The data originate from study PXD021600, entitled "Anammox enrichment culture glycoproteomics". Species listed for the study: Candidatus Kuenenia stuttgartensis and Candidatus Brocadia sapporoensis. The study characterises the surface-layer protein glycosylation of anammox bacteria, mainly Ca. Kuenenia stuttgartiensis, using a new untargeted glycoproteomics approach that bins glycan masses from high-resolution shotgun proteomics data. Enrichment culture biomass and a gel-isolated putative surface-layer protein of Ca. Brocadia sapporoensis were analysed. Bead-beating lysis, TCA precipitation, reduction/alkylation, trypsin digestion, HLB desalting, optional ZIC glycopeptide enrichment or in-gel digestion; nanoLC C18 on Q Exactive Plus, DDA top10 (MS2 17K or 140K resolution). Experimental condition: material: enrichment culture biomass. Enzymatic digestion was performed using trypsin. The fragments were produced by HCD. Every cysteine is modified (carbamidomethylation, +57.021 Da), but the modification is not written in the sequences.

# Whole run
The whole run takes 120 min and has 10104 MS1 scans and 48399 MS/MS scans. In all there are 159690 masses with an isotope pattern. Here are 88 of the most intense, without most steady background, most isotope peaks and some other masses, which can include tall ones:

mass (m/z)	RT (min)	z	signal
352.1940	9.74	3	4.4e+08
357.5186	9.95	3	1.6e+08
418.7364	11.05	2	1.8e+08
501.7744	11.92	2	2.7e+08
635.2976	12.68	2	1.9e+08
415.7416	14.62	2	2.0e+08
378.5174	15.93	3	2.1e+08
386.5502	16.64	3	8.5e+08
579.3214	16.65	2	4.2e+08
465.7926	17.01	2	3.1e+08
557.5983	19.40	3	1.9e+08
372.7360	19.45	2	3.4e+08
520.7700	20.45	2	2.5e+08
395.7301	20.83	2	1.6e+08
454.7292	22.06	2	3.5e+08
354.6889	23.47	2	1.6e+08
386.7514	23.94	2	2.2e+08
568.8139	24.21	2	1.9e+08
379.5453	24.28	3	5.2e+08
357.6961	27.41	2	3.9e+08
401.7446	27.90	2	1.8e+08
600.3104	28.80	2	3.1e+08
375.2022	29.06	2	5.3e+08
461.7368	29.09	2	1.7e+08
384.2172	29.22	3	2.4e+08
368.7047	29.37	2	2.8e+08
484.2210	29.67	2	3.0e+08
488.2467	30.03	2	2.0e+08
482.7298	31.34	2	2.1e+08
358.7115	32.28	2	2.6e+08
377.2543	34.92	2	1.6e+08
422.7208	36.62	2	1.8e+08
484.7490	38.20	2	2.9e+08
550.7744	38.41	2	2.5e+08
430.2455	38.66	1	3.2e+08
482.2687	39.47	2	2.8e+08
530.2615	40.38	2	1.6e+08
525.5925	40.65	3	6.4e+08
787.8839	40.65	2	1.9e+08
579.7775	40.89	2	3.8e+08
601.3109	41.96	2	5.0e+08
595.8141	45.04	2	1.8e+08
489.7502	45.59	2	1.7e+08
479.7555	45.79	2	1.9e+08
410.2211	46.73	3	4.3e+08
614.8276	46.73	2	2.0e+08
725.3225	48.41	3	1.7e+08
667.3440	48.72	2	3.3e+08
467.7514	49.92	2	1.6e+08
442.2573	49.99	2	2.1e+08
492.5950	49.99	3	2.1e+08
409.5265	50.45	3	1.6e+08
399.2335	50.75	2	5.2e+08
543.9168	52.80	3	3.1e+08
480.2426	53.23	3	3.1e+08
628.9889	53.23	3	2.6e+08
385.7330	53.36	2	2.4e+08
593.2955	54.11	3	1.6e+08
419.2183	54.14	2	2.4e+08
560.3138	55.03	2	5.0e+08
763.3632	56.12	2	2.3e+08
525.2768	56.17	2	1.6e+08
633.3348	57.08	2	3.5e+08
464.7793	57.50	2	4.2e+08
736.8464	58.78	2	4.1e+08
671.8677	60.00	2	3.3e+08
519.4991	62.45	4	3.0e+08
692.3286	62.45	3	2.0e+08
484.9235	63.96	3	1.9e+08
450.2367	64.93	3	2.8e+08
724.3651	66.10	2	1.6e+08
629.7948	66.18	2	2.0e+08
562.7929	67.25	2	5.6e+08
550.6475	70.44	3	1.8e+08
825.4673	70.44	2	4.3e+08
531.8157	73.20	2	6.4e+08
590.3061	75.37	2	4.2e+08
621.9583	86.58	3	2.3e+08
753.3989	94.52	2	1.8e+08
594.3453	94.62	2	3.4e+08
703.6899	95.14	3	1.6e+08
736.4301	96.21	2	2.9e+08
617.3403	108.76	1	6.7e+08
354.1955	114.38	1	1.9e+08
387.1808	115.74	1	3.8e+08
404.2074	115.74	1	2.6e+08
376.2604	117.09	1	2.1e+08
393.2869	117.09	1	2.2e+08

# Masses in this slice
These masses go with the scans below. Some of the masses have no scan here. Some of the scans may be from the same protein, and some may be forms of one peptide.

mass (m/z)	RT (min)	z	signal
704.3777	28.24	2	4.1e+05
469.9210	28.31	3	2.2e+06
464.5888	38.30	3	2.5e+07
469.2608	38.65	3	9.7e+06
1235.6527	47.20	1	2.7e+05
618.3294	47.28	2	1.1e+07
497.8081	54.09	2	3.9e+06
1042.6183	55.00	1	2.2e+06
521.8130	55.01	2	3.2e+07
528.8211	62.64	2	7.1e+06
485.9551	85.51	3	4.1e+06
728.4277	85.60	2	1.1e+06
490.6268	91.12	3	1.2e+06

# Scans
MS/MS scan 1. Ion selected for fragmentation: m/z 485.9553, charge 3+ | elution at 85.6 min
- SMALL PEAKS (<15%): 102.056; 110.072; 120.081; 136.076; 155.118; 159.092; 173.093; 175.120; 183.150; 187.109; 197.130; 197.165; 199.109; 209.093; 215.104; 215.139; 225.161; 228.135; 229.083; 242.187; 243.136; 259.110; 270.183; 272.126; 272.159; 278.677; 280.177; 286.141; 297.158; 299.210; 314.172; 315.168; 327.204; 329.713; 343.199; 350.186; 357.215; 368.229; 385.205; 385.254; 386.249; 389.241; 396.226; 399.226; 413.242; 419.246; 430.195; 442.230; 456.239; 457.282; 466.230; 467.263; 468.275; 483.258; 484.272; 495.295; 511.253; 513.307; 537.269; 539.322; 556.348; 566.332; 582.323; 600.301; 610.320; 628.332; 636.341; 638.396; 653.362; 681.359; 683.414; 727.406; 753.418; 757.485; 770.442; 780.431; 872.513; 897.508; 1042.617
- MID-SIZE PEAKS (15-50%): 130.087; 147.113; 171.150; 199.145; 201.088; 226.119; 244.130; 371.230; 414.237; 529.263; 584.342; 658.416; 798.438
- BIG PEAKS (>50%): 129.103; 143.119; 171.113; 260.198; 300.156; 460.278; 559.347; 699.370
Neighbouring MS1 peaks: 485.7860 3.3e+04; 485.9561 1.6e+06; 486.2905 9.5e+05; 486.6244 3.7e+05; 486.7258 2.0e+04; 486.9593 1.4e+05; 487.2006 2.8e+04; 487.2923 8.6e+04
Peak annotations: y1 147.113; y2 260.198; y3 389.241; y4 460.278; y5 559.347; y5++ 280.177; y6 658.416; y6++ 329.713; y7 757.485; y8 872.513; y10 1042.617; b2 171.113; b3 286.141; b4 414.237; b6 584.342; b7 699.370; b7++ 350.186; b8 798.438; b9 897.508; y1-H2O 129.103; y1-NH3 130.087; y2-H2O 242.187; y3-H2O 371.230; b4-H2O 396.226; b4-NH3++ 199.109; b5-H2O 467.263; b6-H2O 566.332; b7-H2O 681.359; b8-H2O 780.431; a2 143.119; a6 556.348; a8 770.442; internal VV-CO 171.150; internal AE-CO 173.093; internal VD-CO 187.109; internal VV 199.145; internal AE 201.088; internal VD 215.104; internal EL-CO 215.139; internal EL 243.136; internal DK 244.130; internal VVA 270.183; internal KAV 299.210; internal VAE 300.156; internal VDV 314.172; internal DKA 315.168; internal IDK 357.215; internal VVAE 399.226; internal VDVV 413.242; imm E 102.056
Putative peptide: GIDKAVDVVVAELK
Estimated confidence: almost certain
Protein: Chaperonin GroEL (groEL, Q1PY41, Kuenenia stuttgartiensis)

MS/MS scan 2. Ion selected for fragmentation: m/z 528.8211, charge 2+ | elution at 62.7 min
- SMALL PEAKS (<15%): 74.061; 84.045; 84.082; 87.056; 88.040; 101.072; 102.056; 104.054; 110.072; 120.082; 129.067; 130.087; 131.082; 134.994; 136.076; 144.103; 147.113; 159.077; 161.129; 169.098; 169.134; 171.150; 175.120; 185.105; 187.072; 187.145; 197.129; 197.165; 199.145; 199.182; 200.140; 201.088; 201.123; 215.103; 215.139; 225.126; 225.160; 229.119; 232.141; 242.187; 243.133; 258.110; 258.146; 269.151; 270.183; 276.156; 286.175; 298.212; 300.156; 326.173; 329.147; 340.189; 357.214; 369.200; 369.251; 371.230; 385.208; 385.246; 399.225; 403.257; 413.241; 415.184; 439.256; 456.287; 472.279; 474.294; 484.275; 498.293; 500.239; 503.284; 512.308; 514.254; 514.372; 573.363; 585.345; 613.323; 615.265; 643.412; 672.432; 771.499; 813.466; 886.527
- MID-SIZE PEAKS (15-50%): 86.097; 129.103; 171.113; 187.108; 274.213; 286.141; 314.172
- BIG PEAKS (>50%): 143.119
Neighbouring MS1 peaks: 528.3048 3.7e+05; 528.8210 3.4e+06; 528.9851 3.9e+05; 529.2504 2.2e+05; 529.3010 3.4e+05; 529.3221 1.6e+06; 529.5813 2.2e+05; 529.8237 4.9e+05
Peak annotations: y1 161.129; y2 274.213; y3 403.257; y4 474.294; y5 573.363; y6 672.432; y7 771.499; y8 886.527; b2 171.113; b3 286.141; b4 385.208; b5 484.275; y1-NH3 144.103; y3-H2O 385.246; y4-H2O 456.287; a2 143.119; a3 258.146; a4 357.214; internal VV-CO 171.150; internal VD-CO 187.108; internal VV 199.145; internal AE 201.088; internal VD 215.103; internal EL-CO 215.139; internal EL-H2O 225.126; internal EL 243.133; internal VVA 270.183; internal VVV 298.212; internal VAE 300.156; internal VDV 314.172; internal VVVA 369.251; internal VVAE 399.225; internal VDVV 413.241; imm E-H2O 84.045; imm L/I 86.097; imm D 88.040; imm E 102.056
Putative peptide: AVDVVVAELK[+14.0157]
Estimated confidence: about even
Other possibilities: AVDVVVAE[+14.0157]LK [less likely]
Protein: Chaperonin GroEL (groEL, Q1PY41, Kuenenia stuttgartiensis)

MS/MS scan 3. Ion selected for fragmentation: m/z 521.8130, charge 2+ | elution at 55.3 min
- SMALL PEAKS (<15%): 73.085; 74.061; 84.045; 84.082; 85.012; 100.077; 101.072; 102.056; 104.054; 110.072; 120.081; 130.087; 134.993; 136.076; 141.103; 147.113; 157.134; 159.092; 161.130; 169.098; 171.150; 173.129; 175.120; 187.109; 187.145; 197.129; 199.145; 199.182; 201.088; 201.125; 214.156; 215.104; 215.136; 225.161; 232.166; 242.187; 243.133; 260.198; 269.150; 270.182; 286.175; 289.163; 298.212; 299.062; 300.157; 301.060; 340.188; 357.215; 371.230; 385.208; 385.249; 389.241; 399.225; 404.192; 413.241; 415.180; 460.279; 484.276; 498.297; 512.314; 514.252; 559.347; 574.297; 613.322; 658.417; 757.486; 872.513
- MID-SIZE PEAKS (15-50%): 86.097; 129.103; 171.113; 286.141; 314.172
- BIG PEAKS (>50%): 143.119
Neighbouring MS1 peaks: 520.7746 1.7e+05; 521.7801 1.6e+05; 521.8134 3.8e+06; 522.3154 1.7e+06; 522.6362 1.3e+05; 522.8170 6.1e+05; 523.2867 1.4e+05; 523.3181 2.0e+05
Compared with scan 1, this peptide measures about 413.23 Da lighter. Recurring here: that scan's y1, y2, y3, y4, y5, y6, y7 and y8. Moved by the same mass: scan 1's b6 to 171.113 (b2 here), b7 to 286.141 (b3 here), b8 to 385.208 (b4 here), b9 to 484.276 (b5 here).
Peak annotations: y1 147.113; y2 260.198; y3 389.241; y4 460.279; y5 559.347; y6 658.417; y7 757.486; y8 872.513; b2 171.113; b3 286.141; b4 385.208; b5 484.276; y1-H2O 129.103; y1-NH3 130.087; y2-H2O 242.187; y3-H2O 371.230; a2 143.119; a4 357.215; internal VV-CO 171.150; internal VD-CO 187.109; internal VV 199.145; internal AE 201.088; internal VD 215.104; internal EL 243.133; internal VVA 270.182; internal VVV 298.212; internal VAE 300.157; internal VDV 314.172; internal VVAE 399.225; internal VDVV 413.241; imm E-H2O 84.045; imm K-NH3 84.082; imm L/I 86.097; imm E 102.056
Putative peptide: AVDVVVAELK
Estimated confidence: almost certain
Protein: Chaperonin GroEL (groEL, Q1PY41, Kuenenia stuttgartiensis)

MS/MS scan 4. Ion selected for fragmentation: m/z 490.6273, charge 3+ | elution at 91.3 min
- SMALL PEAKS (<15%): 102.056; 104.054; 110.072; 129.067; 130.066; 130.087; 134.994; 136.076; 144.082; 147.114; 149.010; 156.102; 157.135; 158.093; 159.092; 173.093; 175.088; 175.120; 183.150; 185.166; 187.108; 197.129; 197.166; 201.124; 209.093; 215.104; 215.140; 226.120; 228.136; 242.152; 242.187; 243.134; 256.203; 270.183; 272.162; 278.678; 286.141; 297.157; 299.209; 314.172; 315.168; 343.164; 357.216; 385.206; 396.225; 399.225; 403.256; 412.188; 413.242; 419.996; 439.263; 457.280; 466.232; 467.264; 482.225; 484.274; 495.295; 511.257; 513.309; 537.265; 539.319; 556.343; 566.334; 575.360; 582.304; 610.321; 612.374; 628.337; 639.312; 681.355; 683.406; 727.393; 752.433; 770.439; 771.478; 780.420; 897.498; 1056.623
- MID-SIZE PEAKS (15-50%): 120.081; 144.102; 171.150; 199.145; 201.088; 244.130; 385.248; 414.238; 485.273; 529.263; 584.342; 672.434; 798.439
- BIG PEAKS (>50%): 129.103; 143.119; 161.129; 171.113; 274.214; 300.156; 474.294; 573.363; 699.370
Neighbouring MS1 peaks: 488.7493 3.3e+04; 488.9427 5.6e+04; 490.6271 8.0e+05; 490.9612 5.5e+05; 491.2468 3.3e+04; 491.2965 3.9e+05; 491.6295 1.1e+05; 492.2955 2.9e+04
Relative to scan 1, this peptide measures about 14.02 Da heavier. The peaks in common include scan 1's b2, b3, b4, b6, b7 and b8. Shifted by that mass: scan 1's y1 to 161.129, y2 to 274.214, y3 to 403.256, y4 to 474.294, y5 to 573.363.
Peak annotations: y1 161.129; y2 274.214; y3 403.256; y4 474.294; y5 573.363; y6 672.434; b2 171.113; b3 286.141; b4 414.238; b5 485.273; b6 584.342; b7 699.370; b8 798.439; y1-NH3 144.102; y2-H2O 256.203; y3-H2O 385.248; b4-H2O 396.225; b5-H2O 467.264; b6-H2O 566.334; b7-H2O 681.355; a2 143.119; a5 457.280; a6 556.343; a8 770.439; internal VV-CO 171.150; internal AE-CO 173.093; internal VD-CO 187.108; internal VV 199.145; internal AE 201.088; internal VD 215.104; internal EL-CO 215.140; internal EL 243.134; internal DK 244.130; internal VVA 270.183; internal KAV 299.209; internal VAE 300.156; internal VDV 314.172; internal DKA 315.168; internal IDK 357.216; internal VVAE 399.225; internal VDVV 413.242; imm E 102.056
Putative peptide: GIDKAVDVVVAELK[+14.0157]
Estimated confidence: more likely than not
Protein: Chaperonin GroEL (groEL, Q1PY41, Kuenenia stuttgartiensis), if the peptide is right

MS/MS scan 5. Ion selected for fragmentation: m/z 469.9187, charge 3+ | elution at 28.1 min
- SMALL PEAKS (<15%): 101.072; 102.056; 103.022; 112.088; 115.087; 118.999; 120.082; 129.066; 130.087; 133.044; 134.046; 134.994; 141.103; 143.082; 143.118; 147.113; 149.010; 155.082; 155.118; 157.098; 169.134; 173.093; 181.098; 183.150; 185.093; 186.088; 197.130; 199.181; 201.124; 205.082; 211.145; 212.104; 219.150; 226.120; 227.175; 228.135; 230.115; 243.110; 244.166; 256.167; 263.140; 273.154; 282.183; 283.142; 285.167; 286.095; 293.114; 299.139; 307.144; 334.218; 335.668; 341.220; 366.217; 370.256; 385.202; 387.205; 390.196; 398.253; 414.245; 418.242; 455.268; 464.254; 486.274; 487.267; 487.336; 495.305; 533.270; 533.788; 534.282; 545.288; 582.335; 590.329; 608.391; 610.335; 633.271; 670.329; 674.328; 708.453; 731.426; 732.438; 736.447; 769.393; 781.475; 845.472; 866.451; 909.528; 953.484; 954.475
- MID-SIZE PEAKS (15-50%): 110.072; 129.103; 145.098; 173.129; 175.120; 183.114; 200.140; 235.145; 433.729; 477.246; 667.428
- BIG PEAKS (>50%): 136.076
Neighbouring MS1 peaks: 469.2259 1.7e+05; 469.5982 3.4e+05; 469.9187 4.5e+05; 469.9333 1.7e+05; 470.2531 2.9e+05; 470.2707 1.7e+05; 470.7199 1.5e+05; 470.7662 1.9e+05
Peak annotations: y1 175.120; y4 487.336; y6 731.426; y6++ 366.217; y7 845.472; y9++ 487.267; b2 263.140; y3-NH3++ 200.140; y6-CH4SO 667.428; y6-CH4SO++ 334.218; y7-CH4SO 781.475; y9-CH4SO 909.528; y9-CH4SO++ 455.268; a2 235.145; internal TAG-H2O 212.104; internal TAG 230.115; internal GAN 243.110; internal ANP 283.142; imm R-NH3 112.088; imm Y 136.076
Putative peptide: YVTAGANPM[+15.9949]ALKR
Estimated confidence: almost certain
Protein: Chaperonin GroEL (groEL, Q1PY41, Kuenenia stuttgartiensis)
Apparently also in the isolation window: NLIISPVHDKDR (3+), giving b2 228.135; b3 341.220; y3 418.242; y4 533.270; y5 670.329; y6 769.393; y7 866.451; y8 953.484

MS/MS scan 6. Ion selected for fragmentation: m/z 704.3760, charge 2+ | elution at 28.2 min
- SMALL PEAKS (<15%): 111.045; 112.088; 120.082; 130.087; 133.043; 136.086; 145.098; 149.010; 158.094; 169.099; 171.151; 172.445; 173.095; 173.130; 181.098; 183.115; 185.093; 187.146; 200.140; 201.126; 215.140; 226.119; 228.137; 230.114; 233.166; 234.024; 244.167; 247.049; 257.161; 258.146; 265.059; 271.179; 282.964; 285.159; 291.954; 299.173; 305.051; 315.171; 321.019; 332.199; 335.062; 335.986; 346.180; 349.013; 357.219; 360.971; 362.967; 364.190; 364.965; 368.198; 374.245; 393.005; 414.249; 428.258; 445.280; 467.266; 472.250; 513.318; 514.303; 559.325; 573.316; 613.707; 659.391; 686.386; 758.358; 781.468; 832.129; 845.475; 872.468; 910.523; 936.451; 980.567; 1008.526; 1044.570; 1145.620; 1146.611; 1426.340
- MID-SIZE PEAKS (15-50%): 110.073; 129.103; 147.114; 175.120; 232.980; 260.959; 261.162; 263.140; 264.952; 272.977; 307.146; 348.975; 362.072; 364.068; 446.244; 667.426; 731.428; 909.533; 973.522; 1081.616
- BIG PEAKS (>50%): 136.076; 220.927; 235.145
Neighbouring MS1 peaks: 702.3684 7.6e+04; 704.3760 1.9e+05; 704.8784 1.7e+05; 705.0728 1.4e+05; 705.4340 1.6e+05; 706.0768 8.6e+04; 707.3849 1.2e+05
Same neutral mass as scan 5, in a different charge state and at about the same time. The peaks in common include scan 5's b2, y1, y6 and y7.
Peak annotations: y1 175.120; y6 731.428; y7 845.475; y9 973.522; y10 1044.570; y11 1145.620; y11++ 573.316; b2 263.140; b3 364.190; y1-NH3 158.094; y6-CH4SO 667.426; y9-CH4SO 909.533; y10-CH4SO 980.567; y11-CH4SO 1081.616; b3-H2O 346.180; a2 235.145; internal TAG 230.114; imm R-NH3 112.088; imm Y 136.076
Putative peptide: YVTAGANPM[+15.9949]ALKR
Estimated confidence: almost certain
Protein: Chaperonin GroEL (groEL, Q1PY41, Kuenenia stuttgartiensis)

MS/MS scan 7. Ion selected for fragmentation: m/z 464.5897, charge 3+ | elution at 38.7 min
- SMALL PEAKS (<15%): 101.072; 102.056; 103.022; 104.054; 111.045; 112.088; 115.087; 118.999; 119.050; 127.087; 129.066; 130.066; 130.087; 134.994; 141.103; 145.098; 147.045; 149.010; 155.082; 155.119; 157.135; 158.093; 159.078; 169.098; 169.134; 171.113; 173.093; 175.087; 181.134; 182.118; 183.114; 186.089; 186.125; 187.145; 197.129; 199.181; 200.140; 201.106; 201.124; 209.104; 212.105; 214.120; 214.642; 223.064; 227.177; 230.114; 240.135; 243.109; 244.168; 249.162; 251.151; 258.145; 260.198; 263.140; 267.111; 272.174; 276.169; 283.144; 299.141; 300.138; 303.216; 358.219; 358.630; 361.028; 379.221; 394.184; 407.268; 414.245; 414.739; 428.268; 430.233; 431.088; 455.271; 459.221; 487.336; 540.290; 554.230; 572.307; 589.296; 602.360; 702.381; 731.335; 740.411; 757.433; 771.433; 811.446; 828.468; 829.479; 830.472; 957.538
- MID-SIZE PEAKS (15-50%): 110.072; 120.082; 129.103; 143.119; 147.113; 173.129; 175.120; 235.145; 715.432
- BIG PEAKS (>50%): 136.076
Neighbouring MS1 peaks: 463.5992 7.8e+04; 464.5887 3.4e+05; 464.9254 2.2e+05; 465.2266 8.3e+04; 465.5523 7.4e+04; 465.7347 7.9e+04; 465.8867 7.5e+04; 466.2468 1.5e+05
Relative to scan 5, this peptide measures about 15.99 Da lighter. Shared peaks include scan 5's b2, y1 and y4. Moved by the same mass, divided by the ion's charge: scan 5's y6 to 715.432, y6++ to 358.219, y7 to 829.479.
Peak annotations: y1 175.120; y2 303.216; y4 487.336; y6 715.432; y6++ 358.219; y7 829.479; y9 957.538; b2 263.140; y1-NH3 158.093; y3-NH3++ 200.140; a2 235.145; internal TAG-H2O 212.105; internal TAG 230.114; internal GAN 243.109; internal ANP 283.144; internal PMA 300.138; imm M 104.054; imm R-NH3 112.088; imm Y 136.076
Putative peptide: YVTAGANPMALKR
Estimated confidence: almost certain
Protein: Chaperonin GroEL (groEL, Q1PY41, Kuenenia stuttgartiensis)

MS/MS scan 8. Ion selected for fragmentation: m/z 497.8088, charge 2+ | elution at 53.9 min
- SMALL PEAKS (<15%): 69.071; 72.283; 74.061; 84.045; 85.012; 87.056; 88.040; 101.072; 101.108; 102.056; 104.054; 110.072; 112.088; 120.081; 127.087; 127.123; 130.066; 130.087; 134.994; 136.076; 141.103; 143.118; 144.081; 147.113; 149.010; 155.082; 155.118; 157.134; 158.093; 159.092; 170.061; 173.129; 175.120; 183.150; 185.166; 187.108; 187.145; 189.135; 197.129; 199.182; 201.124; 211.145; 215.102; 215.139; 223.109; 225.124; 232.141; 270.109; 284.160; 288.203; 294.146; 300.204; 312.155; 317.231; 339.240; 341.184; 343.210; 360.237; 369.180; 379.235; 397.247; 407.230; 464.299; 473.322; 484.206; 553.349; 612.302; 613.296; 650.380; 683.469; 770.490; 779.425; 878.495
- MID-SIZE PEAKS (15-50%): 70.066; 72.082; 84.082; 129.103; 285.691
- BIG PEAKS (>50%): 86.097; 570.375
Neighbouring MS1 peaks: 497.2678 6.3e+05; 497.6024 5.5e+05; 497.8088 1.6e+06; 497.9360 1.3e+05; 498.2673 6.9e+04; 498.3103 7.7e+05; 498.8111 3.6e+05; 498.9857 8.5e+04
Peak annotations: y1 175.120; y2 232.141; y3 360.237; y4 473.322; y5 570.375; y5++ 285.691; y7 770.490; b2 225.124; b3 312.155; y1-NH3 158.093; y3-NH3 343.210; y5-NH3 553.349; b3-H2O 294.146; b4-H2O 407.230; a1 84.045; a2 197.129; a3 284.160; internal LS-CO 173.129; internal IP-CO 183.150; internal LS 201.124; internal IP 211.145; internal PIK 339.240; imm P 70.066; imm K-NH3 84.082; imm L/I 86.097; imm Q 101.072; imm K 101.108; imm R-NH3 112.088
Putative peptide: [-17.0265]-QLSIPIKGR
Estimated confidence: almost certain
Protein: Chaperonin GroEL (groEL, Q1PY41, Kuenenia stuttgartiensis)

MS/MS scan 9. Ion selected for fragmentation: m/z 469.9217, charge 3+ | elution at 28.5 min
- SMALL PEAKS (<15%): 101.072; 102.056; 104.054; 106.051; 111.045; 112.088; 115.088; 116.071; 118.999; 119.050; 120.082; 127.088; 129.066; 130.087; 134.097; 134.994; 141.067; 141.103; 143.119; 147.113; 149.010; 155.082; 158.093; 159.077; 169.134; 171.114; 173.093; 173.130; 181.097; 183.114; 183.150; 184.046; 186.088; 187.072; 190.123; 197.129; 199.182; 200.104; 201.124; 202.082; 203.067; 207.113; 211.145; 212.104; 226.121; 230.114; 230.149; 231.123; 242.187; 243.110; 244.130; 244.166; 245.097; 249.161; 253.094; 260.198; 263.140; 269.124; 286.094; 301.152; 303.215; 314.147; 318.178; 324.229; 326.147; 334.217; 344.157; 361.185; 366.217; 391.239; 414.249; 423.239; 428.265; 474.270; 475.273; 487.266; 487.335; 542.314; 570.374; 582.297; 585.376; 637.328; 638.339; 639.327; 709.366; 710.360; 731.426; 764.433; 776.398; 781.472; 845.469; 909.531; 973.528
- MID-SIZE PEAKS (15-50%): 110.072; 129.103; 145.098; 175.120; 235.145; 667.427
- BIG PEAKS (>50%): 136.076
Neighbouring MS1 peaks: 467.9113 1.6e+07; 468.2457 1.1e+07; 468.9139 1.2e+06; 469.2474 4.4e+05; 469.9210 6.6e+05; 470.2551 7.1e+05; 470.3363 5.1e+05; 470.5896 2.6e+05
Same neutral mass as scan 6, at another charge and at about the same time. The peaks in common include that scan's b2, y1, y6, y7 and y9.
Peak annotations: y1 175.120; y2 303.215; y4 487.335; y6 731.426; y6++ 366.217; y7 845.469; y7++ 423.239; y9 973.528; y9++ 487.266; b2 263.140; y1-NH3 158.093; y5-CH4SO 570.374; y6-CH4SO 667.427; y6-CH4SO++ 334.217; y7-CH4SO 781.472; y7-CH4SO++ 391.239; y9-CH4SO 909.531; a2 235.145; internal AGA 200.104; internal TAG-H2O 212.104; internal TAG 230.114; internal GAN 243.110; internal TAGA 301.152; internal AGAN 314.147; imm M 104.054; imm R-NH3 112.088; imm Y 136.076
Putative peptide: YVTAGANPM[+15.9949]ALKR
Estimated confidence: almost certain
Protein: Chaperonin GroEL (groEL, Q1PY41, Kuenenia stuttgartiensis)

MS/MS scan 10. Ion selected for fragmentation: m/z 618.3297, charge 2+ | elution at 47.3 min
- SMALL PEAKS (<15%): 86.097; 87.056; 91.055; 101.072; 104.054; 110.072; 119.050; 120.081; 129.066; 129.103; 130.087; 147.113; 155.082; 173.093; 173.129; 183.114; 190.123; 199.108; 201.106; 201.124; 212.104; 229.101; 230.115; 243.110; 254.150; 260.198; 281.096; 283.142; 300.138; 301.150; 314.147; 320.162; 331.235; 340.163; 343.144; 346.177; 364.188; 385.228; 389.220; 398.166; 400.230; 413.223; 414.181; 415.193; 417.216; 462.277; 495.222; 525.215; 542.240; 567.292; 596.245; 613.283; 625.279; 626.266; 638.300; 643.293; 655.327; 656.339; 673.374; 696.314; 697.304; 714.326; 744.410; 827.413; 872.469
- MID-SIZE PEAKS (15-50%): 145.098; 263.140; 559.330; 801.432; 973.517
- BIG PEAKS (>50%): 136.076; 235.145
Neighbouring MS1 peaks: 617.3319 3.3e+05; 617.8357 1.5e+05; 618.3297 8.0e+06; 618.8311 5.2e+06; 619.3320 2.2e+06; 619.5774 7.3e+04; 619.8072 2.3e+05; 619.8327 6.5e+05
Against scan 7, the neutral mass is about 156.10 Da lighter. Shared peaks include that scan's b2. Moved by the same mass: scan 7's y2 to 147.113 (y1 here), y4 to 331.235 (y3 here), y6 to 559.330 (y5 here), y7 to 673.374 (y6 here), y9 to 801.432 (y8 here).
Peak annotations: y1 147.113; y2 260.198; y3 331.235; y4 462.277; y5 559.330; y6 673.374; y7 744.410; y8 801.432; y9 872.469; y10 973.517; b2 263.140; b3 364.188; y1-H2O 129.103; y1-NH3 130.087; b3-H2O 346.177; b4-H2O 417.216; a2 235.145; internal AG-CO 101.072; internal AG 129.066; internal TA-CO 145.098; internal TA-H2O 155.082; internal TA 173.093; internal VT-CO 173.129; internal VT-H2O 183.114; internal PM-CO 201.106; internal VT 201.124; internal NP 212.104; internal PM 229.101; internal TAG 230.115; internal GAN 243.110; internal ANP 283.142; internal PMA 300.138; internal TAGA 301.150; internal AGAN 314.147; internal GANP 340.163; internal NPM 343.144; internal PMAL 413.223; internal ANPM 414.181; imm L/I 86.097; imm N 87.056; imm M 104.054; imm Y 136.076
Putative peptide: YVTAGANPMALK
Estimated confidence: almost certain
Protein: Chaperonin GroEL (groEL, Q1PY41, Kuenenia stuttgartiensis)

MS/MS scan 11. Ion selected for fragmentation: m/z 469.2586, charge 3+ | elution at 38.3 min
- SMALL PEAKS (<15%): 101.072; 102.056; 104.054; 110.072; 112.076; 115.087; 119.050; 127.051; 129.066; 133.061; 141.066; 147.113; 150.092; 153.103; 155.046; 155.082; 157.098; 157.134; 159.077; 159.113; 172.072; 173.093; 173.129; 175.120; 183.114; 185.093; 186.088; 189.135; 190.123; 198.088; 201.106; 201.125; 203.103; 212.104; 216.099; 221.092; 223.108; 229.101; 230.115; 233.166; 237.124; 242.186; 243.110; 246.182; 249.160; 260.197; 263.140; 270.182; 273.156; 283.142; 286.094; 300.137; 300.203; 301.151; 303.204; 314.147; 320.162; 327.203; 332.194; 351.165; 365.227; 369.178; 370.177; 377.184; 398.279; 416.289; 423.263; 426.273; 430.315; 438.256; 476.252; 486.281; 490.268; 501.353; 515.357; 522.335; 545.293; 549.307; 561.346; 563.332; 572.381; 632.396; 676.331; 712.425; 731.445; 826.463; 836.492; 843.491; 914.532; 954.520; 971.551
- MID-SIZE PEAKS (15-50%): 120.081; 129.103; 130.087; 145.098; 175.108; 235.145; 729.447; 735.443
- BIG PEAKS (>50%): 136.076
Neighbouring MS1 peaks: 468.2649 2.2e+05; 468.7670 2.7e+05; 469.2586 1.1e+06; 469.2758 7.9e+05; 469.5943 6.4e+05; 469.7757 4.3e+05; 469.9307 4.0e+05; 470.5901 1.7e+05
Against scan 7, this peptide measures about 14.01 Da heavier. Recurring here: scan 7's b2 and y1. Shifted by that mass, divided by the ion's charge: that scan's y4 to 501.353, y6 to 729.447, y6++ to 365.227, y7 to 843.491, y9 to 971.551.
Peak annotations: y1 175.120; y3 430.315; y4 501.353; y5 632.396; y6 729.447; y6++ 365.227; y7 843.491; y8 914.532; y9 971.551; y9++ 486.281; b2 263.140; y2-NH3 300.203; y6-NH3 712.425; y7-NH3 826.463; y9-NH3 954.520; a2 235.145; internal TAG-H2O 212.104; internal TAG 230.115; internal GAN 243.110; internal ANP 283.142; internal PMA 300.137; internal TAGA 301.151; internal AGAN 314.147; imm M 104.054; imm Y 136.076
Putative peptide: YVTAGANPMALK[+14.0157]R
Estimated confidence: about even
Other possibilities: YVTAGANPMALKR[+14.0157] [about even]
Protein: Chaperonin GroEL (groEL, Q1PY41, Kuenenia stuttgartiensis)

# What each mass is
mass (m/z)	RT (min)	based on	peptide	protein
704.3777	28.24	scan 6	YVTAGANPM[+15.9949]ALKR	groEL
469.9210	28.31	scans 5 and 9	YVTAGANPM[+15.9949]ALKR	groEL
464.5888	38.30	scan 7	YVTAGANPMALKR	groEL
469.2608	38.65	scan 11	YVTAGANPMALK[+14.0157]R (site uncertain)	groEL
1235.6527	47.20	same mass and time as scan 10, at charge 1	YVTAGANPMALK	groEL
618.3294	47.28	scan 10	YVTAGANPMALK	groEL
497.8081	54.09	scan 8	[-17.0265]-QLSIPIKGR	groEL
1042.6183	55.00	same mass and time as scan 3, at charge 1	AVDVVVAELK	groEL
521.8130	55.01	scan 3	AVDVVVAELK	groEL
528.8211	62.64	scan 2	AVDVVVAELK[+14.0157] (site uncertain)	groEL
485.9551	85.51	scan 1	GIDKAVDVVVAELK	groEL
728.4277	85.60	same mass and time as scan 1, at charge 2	GIDKAVDVVVAELK	groEL
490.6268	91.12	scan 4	GIDKAVDVVVAELK[+14.0157] (uncertain)	groEL, if the peptide is right

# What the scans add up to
- Scans 1, 2, 3, 5, 6, 7, 8, 9, 10 and 11: 5 peptides of Chaperonin GroEL (groEL, Q1PY41, Kuenenia stuttgartiensis). These scans cover residues 106-141 of its 539 residues. Scan 4 may belong here too.